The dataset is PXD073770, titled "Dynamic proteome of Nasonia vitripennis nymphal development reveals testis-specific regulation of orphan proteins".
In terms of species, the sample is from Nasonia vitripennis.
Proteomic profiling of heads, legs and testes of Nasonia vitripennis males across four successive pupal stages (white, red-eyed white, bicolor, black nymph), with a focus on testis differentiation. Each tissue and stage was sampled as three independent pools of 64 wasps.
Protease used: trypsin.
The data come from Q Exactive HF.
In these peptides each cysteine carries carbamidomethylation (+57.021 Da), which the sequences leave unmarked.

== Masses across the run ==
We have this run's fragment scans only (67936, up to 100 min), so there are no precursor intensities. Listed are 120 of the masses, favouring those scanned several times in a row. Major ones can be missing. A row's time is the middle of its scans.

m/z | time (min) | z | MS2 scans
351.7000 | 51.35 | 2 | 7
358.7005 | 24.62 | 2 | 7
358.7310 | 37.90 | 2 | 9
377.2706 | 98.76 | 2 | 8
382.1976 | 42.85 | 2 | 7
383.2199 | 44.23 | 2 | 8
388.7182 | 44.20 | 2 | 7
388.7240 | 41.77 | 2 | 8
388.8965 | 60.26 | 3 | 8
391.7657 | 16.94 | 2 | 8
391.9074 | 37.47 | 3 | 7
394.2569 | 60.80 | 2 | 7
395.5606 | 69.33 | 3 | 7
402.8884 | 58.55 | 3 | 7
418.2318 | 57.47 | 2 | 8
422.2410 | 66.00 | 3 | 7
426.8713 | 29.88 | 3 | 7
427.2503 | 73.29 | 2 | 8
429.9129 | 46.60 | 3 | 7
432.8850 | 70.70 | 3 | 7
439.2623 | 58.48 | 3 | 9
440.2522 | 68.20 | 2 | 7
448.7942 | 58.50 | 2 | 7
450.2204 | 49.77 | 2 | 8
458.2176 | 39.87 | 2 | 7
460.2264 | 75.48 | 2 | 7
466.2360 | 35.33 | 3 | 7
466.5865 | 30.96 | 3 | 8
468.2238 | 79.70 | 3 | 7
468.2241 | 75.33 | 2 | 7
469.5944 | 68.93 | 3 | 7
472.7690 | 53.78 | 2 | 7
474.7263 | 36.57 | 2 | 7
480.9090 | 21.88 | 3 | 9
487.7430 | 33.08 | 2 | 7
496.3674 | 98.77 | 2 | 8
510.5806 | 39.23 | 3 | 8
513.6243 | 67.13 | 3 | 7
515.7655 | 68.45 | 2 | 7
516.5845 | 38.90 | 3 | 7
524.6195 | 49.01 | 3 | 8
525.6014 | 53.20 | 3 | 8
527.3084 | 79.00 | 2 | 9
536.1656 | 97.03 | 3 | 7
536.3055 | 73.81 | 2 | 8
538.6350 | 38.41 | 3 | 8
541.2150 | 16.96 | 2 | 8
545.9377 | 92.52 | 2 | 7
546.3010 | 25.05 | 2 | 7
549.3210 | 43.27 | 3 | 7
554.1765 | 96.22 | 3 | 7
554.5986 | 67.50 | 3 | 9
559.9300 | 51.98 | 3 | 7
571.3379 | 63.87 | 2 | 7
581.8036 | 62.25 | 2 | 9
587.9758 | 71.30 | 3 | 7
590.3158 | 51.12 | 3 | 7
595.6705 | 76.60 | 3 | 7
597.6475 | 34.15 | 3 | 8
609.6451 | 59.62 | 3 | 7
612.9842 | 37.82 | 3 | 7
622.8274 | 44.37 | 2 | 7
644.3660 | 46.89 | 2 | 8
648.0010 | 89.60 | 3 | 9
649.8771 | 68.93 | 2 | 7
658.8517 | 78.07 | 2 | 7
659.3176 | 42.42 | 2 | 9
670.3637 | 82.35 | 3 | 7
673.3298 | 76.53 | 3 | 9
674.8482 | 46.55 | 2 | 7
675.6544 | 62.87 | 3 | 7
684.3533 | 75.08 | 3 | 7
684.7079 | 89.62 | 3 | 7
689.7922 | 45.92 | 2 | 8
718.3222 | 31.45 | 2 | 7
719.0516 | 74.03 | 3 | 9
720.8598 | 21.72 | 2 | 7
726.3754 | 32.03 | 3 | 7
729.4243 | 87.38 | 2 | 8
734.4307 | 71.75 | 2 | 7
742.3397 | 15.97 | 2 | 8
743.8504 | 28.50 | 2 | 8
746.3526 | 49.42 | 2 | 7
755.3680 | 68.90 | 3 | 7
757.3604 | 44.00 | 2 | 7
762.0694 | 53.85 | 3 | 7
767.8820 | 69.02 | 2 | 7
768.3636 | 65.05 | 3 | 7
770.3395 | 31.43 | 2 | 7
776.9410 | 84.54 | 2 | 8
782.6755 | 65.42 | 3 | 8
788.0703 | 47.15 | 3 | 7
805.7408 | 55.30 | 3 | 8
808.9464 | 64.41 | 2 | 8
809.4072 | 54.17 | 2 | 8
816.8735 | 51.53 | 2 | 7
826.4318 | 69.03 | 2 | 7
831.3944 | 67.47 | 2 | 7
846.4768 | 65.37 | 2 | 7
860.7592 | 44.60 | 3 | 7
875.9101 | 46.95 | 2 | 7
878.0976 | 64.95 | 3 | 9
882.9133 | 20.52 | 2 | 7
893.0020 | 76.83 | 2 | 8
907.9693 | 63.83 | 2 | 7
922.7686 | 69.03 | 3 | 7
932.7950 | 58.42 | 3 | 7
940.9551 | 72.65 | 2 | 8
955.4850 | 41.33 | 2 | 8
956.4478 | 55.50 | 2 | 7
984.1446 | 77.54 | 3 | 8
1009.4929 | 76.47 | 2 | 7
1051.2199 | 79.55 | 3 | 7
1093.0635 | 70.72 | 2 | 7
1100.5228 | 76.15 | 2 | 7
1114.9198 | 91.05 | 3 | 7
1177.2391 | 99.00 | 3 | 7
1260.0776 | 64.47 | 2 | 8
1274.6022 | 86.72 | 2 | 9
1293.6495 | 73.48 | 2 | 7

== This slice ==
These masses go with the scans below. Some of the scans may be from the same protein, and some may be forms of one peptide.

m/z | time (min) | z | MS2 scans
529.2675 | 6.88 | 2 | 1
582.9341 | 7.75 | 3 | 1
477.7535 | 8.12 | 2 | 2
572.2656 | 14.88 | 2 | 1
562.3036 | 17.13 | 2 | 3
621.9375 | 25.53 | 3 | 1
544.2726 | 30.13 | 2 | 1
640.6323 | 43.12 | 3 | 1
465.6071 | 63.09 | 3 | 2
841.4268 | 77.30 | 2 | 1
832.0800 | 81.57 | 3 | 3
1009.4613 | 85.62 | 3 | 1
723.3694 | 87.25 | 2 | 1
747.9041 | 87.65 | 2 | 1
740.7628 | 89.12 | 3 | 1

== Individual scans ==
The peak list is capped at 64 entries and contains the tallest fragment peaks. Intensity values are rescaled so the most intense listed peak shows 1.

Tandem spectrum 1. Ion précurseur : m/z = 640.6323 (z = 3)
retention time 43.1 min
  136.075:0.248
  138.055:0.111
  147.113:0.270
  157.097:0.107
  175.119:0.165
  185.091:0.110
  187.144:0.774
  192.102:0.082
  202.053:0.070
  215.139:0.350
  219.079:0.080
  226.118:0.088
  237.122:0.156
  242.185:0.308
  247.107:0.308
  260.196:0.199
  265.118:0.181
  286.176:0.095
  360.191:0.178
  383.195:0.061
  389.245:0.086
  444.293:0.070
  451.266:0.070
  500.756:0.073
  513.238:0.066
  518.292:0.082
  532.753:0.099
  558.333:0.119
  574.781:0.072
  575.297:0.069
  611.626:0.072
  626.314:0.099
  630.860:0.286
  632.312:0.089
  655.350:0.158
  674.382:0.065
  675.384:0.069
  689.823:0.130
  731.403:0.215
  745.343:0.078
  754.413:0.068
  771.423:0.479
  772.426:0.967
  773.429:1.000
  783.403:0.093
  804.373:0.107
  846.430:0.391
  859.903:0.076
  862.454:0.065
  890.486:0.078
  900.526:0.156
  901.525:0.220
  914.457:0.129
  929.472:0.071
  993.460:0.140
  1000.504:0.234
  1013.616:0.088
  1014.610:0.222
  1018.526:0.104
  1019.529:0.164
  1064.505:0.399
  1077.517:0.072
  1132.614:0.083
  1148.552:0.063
Candidates:
* SPQTQTEAYMQHEITR (probable, 90%)
Protein: Unconventional myosin-Va (A0A7M7IQY5)
Matched peaks: y1 +R = 175.119; y3 +IT = 389.245; y4 +E = 518.292; y5 +H = 655.350; y6 +Q = 783.403; y7 +M = 914.457; y8 +Y = 1077.517; y9 +A = 1148.552; y9++ = 574.781; y11++ +TE = 689.823; y13++ +TQ = 804.373; y15+++ +PQ = 611.626; b2 +SP = 185.091; y12-NH3++ = 745.343; y14-NH3++ = 859.903; a2 = 157.097; Y immonium = 136.075

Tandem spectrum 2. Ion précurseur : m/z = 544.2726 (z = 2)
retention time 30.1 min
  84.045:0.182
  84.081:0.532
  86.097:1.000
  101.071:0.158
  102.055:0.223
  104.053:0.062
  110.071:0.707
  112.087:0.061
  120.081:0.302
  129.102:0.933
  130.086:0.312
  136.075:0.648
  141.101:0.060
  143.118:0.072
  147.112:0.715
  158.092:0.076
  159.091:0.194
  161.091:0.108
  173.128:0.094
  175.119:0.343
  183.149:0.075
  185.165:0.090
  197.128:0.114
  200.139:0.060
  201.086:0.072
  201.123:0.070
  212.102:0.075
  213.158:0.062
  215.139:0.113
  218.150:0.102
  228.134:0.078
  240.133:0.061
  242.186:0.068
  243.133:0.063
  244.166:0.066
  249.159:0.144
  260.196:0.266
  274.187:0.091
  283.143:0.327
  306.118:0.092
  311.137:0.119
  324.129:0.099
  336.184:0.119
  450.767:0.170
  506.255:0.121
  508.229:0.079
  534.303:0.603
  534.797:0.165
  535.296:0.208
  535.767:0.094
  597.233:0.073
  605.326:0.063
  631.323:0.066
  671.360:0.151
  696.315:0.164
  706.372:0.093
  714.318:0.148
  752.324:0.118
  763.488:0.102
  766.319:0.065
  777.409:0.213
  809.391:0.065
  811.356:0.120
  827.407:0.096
Candidates:
* YFATVGGSASK (probable, 95%)
Protein: Unconventional myosin-Va (A0A7M7IQY5)
Matched peaks: y1 +K = 147.112; y6 = 506.255; y7 +V = 605.326; y8 +T = 706.372; y9 +A = 777.409; b2 +YF = 311.137; y1-H2O = 129.102; y1-NH3 = 130.086; a2 = 283.143; K-NH3 immonium = 84.081; F immonium = 120.081; Y immonium = 136.075

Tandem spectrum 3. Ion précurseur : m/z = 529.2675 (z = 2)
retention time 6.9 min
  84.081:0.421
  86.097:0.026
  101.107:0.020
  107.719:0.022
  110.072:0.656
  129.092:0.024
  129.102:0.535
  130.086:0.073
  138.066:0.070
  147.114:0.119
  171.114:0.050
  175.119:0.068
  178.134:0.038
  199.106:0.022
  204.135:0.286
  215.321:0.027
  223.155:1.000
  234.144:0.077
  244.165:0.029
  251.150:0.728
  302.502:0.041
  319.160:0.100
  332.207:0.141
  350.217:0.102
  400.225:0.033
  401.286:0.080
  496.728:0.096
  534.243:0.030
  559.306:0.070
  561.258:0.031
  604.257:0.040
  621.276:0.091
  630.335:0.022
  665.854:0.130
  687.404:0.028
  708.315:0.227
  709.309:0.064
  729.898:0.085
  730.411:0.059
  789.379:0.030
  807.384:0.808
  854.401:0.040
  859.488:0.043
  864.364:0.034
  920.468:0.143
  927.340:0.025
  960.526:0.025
Candidates:
* HIVSSSQDGK (confident, 99%)
Protein: Guanine nucleotide-binding protein subunit beta-5 (100122784, A0A7M7G7J5)
Matched peaks: y1 +K = 147.114; y2 +G = 204.135; y3 +D = 319.160; y5 +SQ = 534.243; y6 +S = 621.276; y7 +S = 708.315; y8 +V = 807.384; y9 +I = 920.468; b2 +HI = 251.150; b3 +V = 350.217; b8 = 854.401; y1-H2O = 129.102; y1-NH3 = 130.086; y6-NH3 = 604.257; y8-H2O = 789.379; b3-H2O = 332.207; a2 = 223.155; K-NH3 immonium = 84.081; L/I immonium = 86.097; K immonium = 101.107; H immonium = 110.072

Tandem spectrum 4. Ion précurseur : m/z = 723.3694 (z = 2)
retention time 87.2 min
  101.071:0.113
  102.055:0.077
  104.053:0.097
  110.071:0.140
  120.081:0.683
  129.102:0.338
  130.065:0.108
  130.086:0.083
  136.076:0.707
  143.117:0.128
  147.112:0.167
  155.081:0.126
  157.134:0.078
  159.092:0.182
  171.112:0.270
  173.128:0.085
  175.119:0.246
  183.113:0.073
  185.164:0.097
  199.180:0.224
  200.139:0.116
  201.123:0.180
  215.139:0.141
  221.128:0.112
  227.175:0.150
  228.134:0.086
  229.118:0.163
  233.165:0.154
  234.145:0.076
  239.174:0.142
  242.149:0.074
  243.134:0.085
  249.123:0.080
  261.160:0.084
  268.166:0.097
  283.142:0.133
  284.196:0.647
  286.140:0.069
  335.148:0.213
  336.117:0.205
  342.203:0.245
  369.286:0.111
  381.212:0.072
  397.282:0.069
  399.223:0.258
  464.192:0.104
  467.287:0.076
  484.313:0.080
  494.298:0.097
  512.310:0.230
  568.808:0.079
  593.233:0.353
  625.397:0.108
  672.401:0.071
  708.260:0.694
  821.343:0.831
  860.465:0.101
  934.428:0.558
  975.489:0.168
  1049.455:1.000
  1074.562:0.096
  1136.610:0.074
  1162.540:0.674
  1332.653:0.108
Candidates:
* LGILDLLDEECR (confident, 99%)
Protein: Unconventional myosin-Va (A0A7M7IQY5)
Matched peaks: y1 +R = 175.119; y2 +C = 335.148; y3 +E = 464.192; y4 +E = 593.233; y5 +D = 708.260; y6 +L = 821.343; y7 +L = 934.428; y8 +D = 1049.455; y9 +L = 1162.540; y11 +GI = 1332.653; b2 +LG = 171.112; b3 +I = 284.196; b4 +L = 397.282; b5 +D = 512.310; b6 +L = 625.397; b5-H2O = 494.298; a2 = 143.117; a4 = 369.286; a5 = 484.313; int. IL-CO = 199.180; int. LD-CO = 201.123; int. IL = 227.175; int. LD = 229.118; int. ILD = 342.203; int. GILD = 399.223; E immonium = 102.055

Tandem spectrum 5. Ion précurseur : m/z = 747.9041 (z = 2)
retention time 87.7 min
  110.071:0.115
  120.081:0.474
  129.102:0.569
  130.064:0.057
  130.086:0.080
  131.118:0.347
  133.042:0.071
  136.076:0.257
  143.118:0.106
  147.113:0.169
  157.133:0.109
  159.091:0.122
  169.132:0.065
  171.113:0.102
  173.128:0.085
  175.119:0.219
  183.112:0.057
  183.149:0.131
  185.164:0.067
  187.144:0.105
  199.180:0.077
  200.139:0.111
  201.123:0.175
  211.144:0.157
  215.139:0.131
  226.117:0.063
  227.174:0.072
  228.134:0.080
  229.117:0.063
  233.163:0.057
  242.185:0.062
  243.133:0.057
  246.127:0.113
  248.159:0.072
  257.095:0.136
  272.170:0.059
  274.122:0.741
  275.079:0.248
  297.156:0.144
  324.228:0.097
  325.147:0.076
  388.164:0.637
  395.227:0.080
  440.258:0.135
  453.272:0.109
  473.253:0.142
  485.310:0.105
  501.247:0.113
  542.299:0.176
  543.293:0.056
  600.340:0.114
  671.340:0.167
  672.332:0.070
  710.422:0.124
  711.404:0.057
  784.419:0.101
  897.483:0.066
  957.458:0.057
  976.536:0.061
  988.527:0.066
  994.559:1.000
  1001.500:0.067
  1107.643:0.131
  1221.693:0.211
Candidates:
* LCNLPLIEFFTK (confident, 99%)
Protein: Retinoblastoma-like protein 1 (A0A7M7GE55)
Matched peaks: y1 +K = 147.113; y2 +T = 248.159; y3 +F = 395.227; y4 +F = 542.299; y5 +E = 671.340; y6 +I = 784.419; y8 +PL = 994.559; y9 +L = 1107.643; y10 +N = 1221.693; b2 +LC = 274.122; b3 +N = 388.164; b4 +L = 501.247; y1-H2O = 129.102; y1-NH3 = 130.086; y7-H2O++ = 440.258; a2 = 246.127; a4 = 473.253; int. LP-CO = 183.149; int. LI-CO = 199.180; int. NL-CO = 200.139; int. LP = 211.144; int. IE-CO = 215.139; int. LI = 227.174; int. NL = 228.134; int. IE = 243.133; int. CN = 275.079; int. LPL = 324.228; int. PLIE = 453.272; int. PLIEF = 600.340; F immonium = 120.081; C(cam) immonium = 133.042

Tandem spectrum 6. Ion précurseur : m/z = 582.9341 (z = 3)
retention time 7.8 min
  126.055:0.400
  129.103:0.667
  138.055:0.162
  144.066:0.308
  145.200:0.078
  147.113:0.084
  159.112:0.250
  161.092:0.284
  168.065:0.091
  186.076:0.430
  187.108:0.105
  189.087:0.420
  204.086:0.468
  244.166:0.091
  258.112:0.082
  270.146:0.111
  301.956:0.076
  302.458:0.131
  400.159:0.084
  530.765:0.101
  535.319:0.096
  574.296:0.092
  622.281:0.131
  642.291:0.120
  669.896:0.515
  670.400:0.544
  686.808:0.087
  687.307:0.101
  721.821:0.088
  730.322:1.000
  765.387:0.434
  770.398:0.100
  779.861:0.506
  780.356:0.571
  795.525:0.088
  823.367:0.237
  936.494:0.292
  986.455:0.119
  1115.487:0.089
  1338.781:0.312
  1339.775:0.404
Candidates:
* TSVSEQETDKSEHNR (confident, 99%)
Protein: Uncharacterized protein (A0A7M7M237)
Matched peaks: y5 = 642.291; y6 +K = 770.398; y8 +TD = 986.455; y9 +E = 1115.487; y10++ +Q = 622.281; y11++ +E = 686.808; y12++ +S = 730.322; y13++ +V = 779.861; y14++ +S = 823.367; b2 +TS = 189.087; y12-NH3++ = 721.821; b3-H2O = 270.146; a2 = 161.092; y11++ isotope = 687.307; y13++ isotope = 780.356

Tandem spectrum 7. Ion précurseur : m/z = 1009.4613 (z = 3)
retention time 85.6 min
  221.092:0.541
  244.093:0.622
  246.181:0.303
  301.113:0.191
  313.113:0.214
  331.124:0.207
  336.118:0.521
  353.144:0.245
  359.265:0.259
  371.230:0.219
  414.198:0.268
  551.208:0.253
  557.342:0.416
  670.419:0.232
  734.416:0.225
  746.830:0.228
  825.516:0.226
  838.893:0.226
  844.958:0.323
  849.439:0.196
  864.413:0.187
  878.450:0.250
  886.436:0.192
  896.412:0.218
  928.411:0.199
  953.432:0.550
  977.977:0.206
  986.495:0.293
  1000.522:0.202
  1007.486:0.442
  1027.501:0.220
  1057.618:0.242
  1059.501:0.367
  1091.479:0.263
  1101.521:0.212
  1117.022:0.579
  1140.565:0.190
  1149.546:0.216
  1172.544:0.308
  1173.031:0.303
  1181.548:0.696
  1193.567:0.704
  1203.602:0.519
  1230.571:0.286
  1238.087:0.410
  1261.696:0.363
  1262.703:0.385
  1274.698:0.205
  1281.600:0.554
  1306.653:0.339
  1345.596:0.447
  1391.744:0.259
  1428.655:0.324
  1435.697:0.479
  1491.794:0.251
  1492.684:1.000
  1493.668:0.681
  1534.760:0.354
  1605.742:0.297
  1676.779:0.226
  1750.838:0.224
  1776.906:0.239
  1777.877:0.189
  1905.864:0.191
Candidates: no confident match
A peptide near this m/z would explain some peaks: GYDQSLEDVLNDAIFDEDHDEM[Oxidation]VLVK (3+), giving b2 = 221.092; y2 = 246.181; b3 = 336.118; y3 = 359.265; b5 = 551.208; y6 = 734.416; y7 = 849.439; y8 = 986.495; y9 = 1101.521; y10 = 1230.571; y11 = 1345.596; y13 = 1605.742; y14 = 1676.779; y16 = 1905.864

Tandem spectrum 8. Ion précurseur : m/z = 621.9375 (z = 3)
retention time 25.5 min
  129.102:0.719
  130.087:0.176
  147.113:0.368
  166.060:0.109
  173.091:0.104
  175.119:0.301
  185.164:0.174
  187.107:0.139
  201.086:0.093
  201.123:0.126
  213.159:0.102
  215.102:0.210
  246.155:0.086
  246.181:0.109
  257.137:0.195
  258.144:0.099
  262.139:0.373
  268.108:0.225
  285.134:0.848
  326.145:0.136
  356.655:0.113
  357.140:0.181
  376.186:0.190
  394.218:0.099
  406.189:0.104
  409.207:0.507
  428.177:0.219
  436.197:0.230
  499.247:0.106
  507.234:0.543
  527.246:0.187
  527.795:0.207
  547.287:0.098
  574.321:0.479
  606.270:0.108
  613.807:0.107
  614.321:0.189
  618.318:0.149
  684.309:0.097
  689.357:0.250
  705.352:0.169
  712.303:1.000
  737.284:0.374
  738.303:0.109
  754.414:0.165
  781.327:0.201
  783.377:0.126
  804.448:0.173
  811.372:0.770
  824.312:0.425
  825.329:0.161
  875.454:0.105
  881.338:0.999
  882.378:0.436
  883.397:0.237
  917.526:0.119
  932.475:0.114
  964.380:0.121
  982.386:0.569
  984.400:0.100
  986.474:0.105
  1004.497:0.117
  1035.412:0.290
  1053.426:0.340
Candidates:
* FHPSGDAVATGSDDATCR (confident, 99%)
Protein: Guanine nucleotide-binding protein subunit beta-5 (100122784, A0A7M7G7J5)
Matched peaks: y1 +R = 175.119; y3 +TC = 436.197; y4 +A = 507.234; y6 +DD = 737.284; y7 +S = 824.312; y8 +G = 881.338; y9 +T = 982.386; y10 +A = 1053.426; b2 +FH = 285.134; b7 = 712.303; b7++ = 356.655; b8 +V = 811.372; b8++ = 406.189; y9-H2O = 964.380; y10-H2O = 1035.412; y16-H2O++ = 781.327; a2 = 257.137; a7 = 684.309; a8 = 783.377; int. AT = 173.091; int. PSGD = 357.140; int. PSGDA = 428.177; int. PSGDAV = 527.246

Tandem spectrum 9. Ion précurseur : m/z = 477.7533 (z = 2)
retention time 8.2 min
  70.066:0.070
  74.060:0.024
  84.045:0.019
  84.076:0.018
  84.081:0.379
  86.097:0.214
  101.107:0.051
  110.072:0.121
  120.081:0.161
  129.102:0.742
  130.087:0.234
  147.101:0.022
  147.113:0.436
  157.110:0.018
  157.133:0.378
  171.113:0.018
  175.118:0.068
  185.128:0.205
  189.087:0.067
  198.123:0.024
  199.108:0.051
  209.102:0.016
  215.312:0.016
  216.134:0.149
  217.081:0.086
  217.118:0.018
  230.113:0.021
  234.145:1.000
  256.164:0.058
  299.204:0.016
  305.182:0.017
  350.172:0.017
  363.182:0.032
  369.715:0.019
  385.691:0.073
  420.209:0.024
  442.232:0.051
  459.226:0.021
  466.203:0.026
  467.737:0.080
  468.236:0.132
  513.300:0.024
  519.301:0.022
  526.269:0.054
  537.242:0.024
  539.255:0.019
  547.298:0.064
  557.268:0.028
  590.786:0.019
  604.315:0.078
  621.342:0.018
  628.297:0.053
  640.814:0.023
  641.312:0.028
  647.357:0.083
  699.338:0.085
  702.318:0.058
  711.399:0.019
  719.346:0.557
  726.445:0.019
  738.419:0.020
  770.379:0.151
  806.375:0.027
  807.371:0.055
Candidates:
* ALAAAHDASK (confident, 99%)
Protein: TLDc domain-containing protein (A0A7M7LJN8)
Matched peaks: y1 +K = 147.113; y2 +S = 234.145; y3 +A = 305.182; y4 +D = 420.209; y5 +H = 557.268; y6 +A = 628.297; y7 +A = 699.338; y7++ = 350.172; y8 +A = 770.379; y8++ = 385.691; y9++ +L = 442.232; b2 +AL = 185.128; b3 +A = 256.164; y1-H2O = 129.102; y1-NH3 = 130.087; y2-H2O = 216.134; y2-NH3 = 217.118; y5-H2O = 539.255; a2 = 157.133; int. AH = 209.102; K-NH3 immonium = 84.081; L/I immonium = 86.097; K immonium = 101.107; H immonium = 110.072

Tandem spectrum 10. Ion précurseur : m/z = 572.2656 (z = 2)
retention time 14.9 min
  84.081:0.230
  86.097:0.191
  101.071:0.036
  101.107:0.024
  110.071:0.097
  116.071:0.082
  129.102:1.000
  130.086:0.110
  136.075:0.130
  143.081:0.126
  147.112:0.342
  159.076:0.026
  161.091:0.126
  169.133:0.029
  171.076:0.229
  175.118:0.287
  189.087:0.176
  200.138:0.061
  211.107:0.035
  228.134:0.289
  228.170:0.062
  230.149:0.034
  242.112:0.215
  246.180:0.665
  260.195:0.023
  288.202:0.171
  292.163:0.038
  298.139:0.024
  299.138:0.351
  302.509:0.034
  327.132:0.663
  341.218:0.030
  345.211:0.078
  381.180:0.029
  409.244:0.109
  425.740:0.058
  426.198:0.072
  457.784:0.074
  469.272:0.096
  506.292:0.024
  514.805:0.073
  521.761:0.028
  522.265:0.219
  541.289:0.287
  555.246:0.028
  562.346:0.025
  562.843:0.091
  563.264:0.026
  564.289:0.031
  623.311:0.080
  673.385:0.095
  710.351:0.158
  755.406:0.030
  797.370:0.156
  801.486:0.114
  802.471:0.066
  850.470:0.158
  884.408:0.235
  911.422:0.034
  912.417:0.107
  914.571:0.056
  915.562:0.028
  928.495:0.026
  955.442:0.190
Candidates:
* STASSSTPYSR (confident, 99%)
Protein: Unconventional myosin-Va (A0A7M7IQY5)
Matched peaks: y1 +R = 175.118; y4 +PYS = 522.265; y5 +T = 623.311; y6 +S = 710.351; y7 +S = 797.370; y8 +S = 884.408; y9 +A = 955.442; b2 +ST = 189.087; b2-H2O = 171.076; b3-H2O = 242.112; a2 = 161.091; precursor-H2O++ = 563.264; Y immonium = 136.075

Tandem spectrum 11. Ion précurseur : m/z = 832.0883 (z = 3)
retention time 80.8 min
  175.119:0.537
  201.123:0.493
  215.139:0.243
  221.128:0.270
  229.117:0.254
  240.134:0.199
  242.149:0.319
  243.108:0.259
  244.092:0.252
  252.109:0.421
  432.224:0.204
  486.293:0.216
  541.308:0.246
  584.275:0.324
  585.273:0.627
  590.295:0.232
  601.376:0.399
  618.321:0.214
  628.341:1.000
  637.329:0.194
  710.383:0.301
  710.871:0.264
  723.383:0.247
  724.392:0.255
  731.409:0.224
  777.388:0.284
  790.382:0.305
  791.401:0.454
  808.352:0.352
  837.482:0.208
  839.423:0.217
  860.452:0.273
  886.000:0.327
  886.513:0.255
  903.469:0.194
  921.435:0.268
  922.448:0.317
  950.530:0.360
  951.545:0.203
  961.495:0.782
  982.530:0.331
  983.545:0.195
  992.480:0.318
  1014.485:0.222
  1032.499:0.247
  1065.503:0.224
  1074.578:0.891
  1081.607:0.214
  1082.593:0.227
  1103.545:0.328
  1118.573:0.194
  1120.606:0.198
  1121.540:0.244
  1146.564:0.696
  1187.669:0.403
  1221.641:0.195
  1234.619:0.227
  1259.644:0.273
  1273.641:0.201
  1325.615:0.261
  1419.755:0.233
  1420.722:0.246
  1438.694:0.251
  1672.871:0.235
Candidates:
* VLRGDPSNYSGILEALNFDGNNK picked at isotope +1 (probable, 90%)
Protein: Retinoblastoma-like protein 1 (A0A7M7GE55)
Matched peaks: y4 = 432.224; y7 +NFD = 808.352; y8 +L = 921.435; y9 +A = 992.480; y10 +E = 1121.540; y11 +L = 1234.619; b5 = 541.308; b8 +PSN = 839.423; b11 +YSG = 1146.564; b12 +I = 1259.644

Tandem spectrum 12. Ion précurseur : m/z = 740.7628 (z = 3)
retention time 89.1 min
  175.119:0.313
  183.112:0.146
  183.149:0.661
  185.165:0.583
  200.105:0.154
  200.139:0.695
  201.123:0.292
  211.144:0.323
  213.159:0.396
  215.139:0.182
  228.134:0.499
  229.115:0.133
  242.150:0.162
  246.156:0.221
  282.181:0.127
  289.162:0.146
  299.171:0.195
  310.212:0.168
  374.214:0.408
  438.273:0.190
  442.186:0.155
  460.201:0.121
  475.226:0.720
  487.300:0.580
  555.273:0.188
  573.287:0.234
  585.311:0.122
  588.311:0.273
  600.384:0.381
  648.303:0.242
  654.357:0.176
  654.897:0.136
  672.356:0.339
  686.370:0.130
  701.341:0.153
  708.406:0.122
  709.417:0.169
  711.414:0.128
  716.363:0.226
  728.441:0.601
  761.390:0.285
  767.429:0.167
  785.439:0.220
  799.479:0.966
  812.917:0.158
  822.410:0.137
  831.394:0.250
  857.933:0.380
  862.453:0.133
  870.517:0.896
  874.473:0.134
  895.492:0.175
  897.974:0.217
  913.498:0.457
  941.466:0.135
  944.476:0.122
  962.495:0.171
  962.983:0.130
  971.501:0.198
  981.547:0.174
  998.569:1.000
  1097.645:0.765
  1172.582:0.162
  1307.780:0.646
Candidates:
* LVSATEALQPIVQAAQLLQAR (confident, 99%)
Protein: Unconventional myosin-Va (A0A7M7IQY5)
Matched peaks: y1 +R = 175.119; y2 +A = 246.156; y3 +Q = 374.214; y4 +L = 487.300; y5 +L = 600.384; y6 +Q = 728.441; y7 +A = 799.479; y8 +A = 870.517; y9 +Q = 998.569; y10 +V = 1097.645; y12 +PI = 1307.780; b2 +LV = 213.159; b7 = 672.356; b8 +L = 785.439; b9 +Q = 913.498; y6-NH3 = 711.414; y9-NH3 = 981.547; b3-H2O = 282.181; b8-H2O = 767.429; b9-H2O = 895.492; a2 = 185.165; int. PI-CO = 183.149; int. VQ-CO = 200.139; int. PI = 211.144; int. VQ = 228.134; int. LQ = 242.150; int. VQA = 299.171; int. PIV = 310.212; int. QPIV = 438.273

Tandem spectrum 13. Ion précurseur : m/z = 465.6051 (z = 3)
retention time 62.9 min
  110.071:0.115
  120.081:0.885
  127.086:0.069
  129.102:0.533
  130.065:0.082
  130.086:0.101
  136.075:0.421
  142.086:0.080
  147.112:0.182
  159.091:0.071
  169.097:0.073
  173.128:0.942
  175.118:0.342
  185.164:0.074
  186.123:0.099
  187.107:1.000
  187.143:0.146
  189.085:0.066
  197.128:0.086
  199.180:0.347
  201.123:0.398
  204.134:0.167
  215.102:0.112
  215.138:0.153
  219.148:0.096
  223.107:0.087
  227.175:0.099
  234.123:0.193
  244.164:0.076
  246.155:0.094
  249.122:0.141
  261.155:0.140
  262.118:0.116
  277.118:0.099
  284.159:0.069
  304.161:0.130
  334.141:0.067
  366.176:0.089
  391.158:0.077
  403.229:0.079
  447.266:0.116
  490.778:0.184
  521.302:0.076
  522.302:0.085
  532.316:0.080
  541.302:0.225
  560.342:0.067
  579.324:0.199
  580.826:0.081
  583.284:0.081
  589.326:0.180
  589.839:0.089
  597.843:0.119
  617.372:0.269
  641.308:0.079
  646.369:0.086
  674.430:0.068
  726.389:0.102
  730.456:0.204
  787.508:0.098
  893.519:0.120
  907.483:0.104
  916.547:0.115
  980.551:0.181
Candidates:
* SLLTSYLNTVKR (confident, 99%)
Protein: Unconventional myosin-Va (A0A7M7IQY5)
Matched peaks: y1 +R = 175.118; y5 = 617.372; y6 +L = 730.456; y7 +Y = 893.519; y7++ = 447.266; y8 +S = 980.551; y8++ = 490.778; y9++ +T = 541.302; y10++ +L = 597.843; b2 +SL = 201.123; y10-NH3++ = 589.326; a2 = 173.128; Y immonium = 136.075

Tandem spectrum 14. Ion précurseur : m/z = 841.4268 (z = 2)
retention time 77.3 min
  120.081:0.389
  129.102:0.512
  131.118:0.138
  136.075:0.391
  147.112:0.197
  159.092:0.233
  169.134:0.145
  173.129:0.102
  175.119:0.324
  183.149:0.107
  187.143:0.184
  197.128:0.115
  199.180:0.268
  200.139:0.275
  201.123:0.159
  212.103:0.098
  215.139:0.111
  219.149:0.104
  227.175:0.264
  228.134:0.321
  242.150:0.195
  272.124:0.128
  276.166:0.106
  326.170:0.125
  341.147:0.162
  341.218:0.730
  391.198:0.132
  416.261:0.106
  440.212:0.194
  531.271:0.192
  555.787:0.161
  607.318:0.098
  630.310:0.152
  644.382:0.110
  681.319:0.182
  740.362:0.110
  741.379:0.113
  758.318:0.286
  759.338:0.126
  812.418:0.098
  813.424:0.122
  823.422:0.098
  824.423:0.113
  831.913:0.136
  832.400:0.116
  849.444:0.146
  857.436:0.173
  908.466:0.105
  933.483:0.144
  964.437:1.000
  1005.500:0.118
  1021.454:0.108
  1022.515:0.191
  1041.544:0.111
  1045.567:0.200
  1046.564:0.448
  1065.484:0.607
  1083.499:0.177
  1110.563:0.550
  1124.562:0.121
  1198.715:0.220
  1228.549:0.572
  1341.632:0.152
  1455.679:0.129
Candidates:
* ILNLYTPADEFETR (confident, 99%)
Protein: Unconventional myosin-Va (A0A7M7IQY5)
Matched peaks: y1 +R = 175.119; y2 +T = 276.166; y5 +EFE = 681.319; y8 +PAD = 964.437; y9 +T = 1065.484; y10 +Y = 1228.549; y11 +L = 1341.632; y12 +N = 1455.679; b2 +IL = 227.175; b3 +N = 341.218; a2 = 199.180; int. NLY = 391.198; F immonium = 120.081; Y immonium = 136.075

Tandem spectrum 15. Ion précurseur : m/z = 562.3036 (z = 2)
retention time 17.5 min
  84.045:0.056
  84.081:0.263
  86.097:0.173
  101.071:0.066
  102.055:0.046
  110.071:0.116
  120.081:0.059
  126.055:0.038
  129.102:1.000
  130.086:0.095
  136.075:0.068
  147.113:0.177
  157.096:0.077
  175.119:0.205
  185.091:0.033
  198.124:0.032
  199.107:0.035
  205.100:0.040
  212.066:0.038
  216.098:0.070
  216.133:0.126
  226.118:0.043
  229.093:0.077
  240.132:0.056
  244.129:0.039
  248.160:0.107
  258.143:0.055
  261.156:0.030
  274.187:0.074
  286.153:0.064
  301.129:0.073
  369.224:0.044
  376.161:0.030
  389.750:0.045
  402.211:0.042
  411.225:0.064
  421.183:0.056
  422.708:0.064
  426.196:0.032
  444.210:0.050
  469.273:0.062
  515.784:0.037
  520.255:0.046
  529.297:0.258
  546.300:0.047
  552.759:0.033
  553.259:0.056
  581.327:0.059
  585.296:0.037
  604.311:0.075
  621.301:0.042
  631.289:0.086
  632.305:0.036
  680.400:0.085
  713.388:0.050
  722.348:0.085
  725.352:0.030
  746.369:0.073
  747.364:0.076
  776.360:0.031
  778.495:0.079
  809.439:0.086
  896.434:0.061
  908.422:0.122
Candidates:
* ADKEVAVYTK (confident, 99%)
Protein: Guanine nucleotide-binding protein subunit beta-5 (100122784, A0A7M7G7J5)
Matched peaks: y1 +K = 147.113; y2 +T = 248.160; y3 +Y = 411.225; y5 +AV = 581.327; y6 +V = 680.400; y7 +E = 809.439; y8++ +K = 469.273; b4 = 444.210; b7 +VAV = 713.388; y1-H2O = 129.102; y1-NH3 = 130.086; b4-H2O = 426.196; E-H2O immonium = 84.045; K-NH3 immonium = 84.081; E immonium = 102.055; Y immonium = 136.075
Probable co-eluting peptide: SKWTTVCNK (2+), giving b2 = 216.133; y2 = 261.156; b3 = 402.211; y4 = 520.255; b5 = 604.311; y5 = 621.301; y6 = 722.348

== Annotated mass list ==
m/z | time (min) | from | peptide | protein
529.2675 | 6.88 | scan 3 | HIVSSSQDGK | Guanine nucleotide-binding protein subunit beta-5 (A0A7M7G7J5)
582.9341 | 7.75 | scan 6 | TSVSEQETDKSEHNR | Uncharacterized protein (A0A7M7M237)
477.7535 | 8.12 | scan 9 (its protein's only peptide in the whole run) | ALAAAHDASK | TLDc domain-containing protein (A0A7M7LJN8) (rests on one peptide)
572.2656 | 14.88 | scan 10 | STASSSTPYSR | Unconventional myosin-Va (A0A7M7IQY5)
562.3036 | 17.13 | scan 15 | ADKEVAVYTK | Guanine nucleotide-binding protein subunit beta-5 (A0A7M7G7J5)
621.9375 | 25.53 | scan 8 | FHPSGDAVATGSDDATCR | Guanine nucleotide-binding protein subunit beta-5 (A0A7M7G7J5)
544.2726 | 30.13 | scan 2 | YFATVGGSASK | Unconventional myosin-Va (A0A7M7IQY5)
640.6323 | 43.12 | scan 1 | SPQTQTEAYMQHEITR | Unconventional myosin-Va (A0A7M7IQY5)
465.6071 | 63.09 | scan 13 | SLLTSYLNTVKR | Unconventional myosin-Va (A0A7M7IQY5)
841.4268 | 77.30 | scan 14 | ILNLYTPADEFETR | Unconventional myosin-Va (A0A7M7IQY5)
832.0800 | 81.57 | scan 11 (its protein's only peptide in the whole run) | VLRGDPSNYSGILEALNFDGNNK picked at isotope +1 | Retinoblastoma-like protein 1 (A0A7M7GE55) (rests on one peptide)
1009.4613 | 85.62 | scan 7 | no label | -
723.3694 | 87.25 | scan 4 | LGILDLLDEECR | Unconventional myosin-Va (A0A7M7IQY5)
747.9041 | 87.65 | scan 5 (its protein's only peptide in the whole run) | LCNLPLIEFFTK | Retinoblastoma-like protein 1 (A0A7M7GE55) (rests on one peptide)
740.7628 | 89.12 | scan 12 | LVSATEALQPIVQAAQLLQAR | Unconventional myosin-Va (A0A7M7IQY5)

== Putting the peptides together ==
- Scans 1, 2, 4, 10, 12, 13 and 14: 7 peptides of Unconventional myosin-Va (A0A7M7IQY5). These scans cover residues 178-188, 504-515, 1128-1138, 1370-1385, 1541-1552, 1744-1764 and 1788-1801 of its 1862 residues.
- Scans 3, 8 and 15: 3 peptides of Guanine nucleotide-binding protein subunit beta-5 (100122784, A0A7M7G7J5). These scans cover residues 75-84, 243-260 and 266-275 of its 349 residues.
- Scans 5 and 11: 2 peptides of Retinoblastoma-like protein 1 (A0A7M7GE55). These scans cover residues 89-100 and 278-300 of its 1030 residues.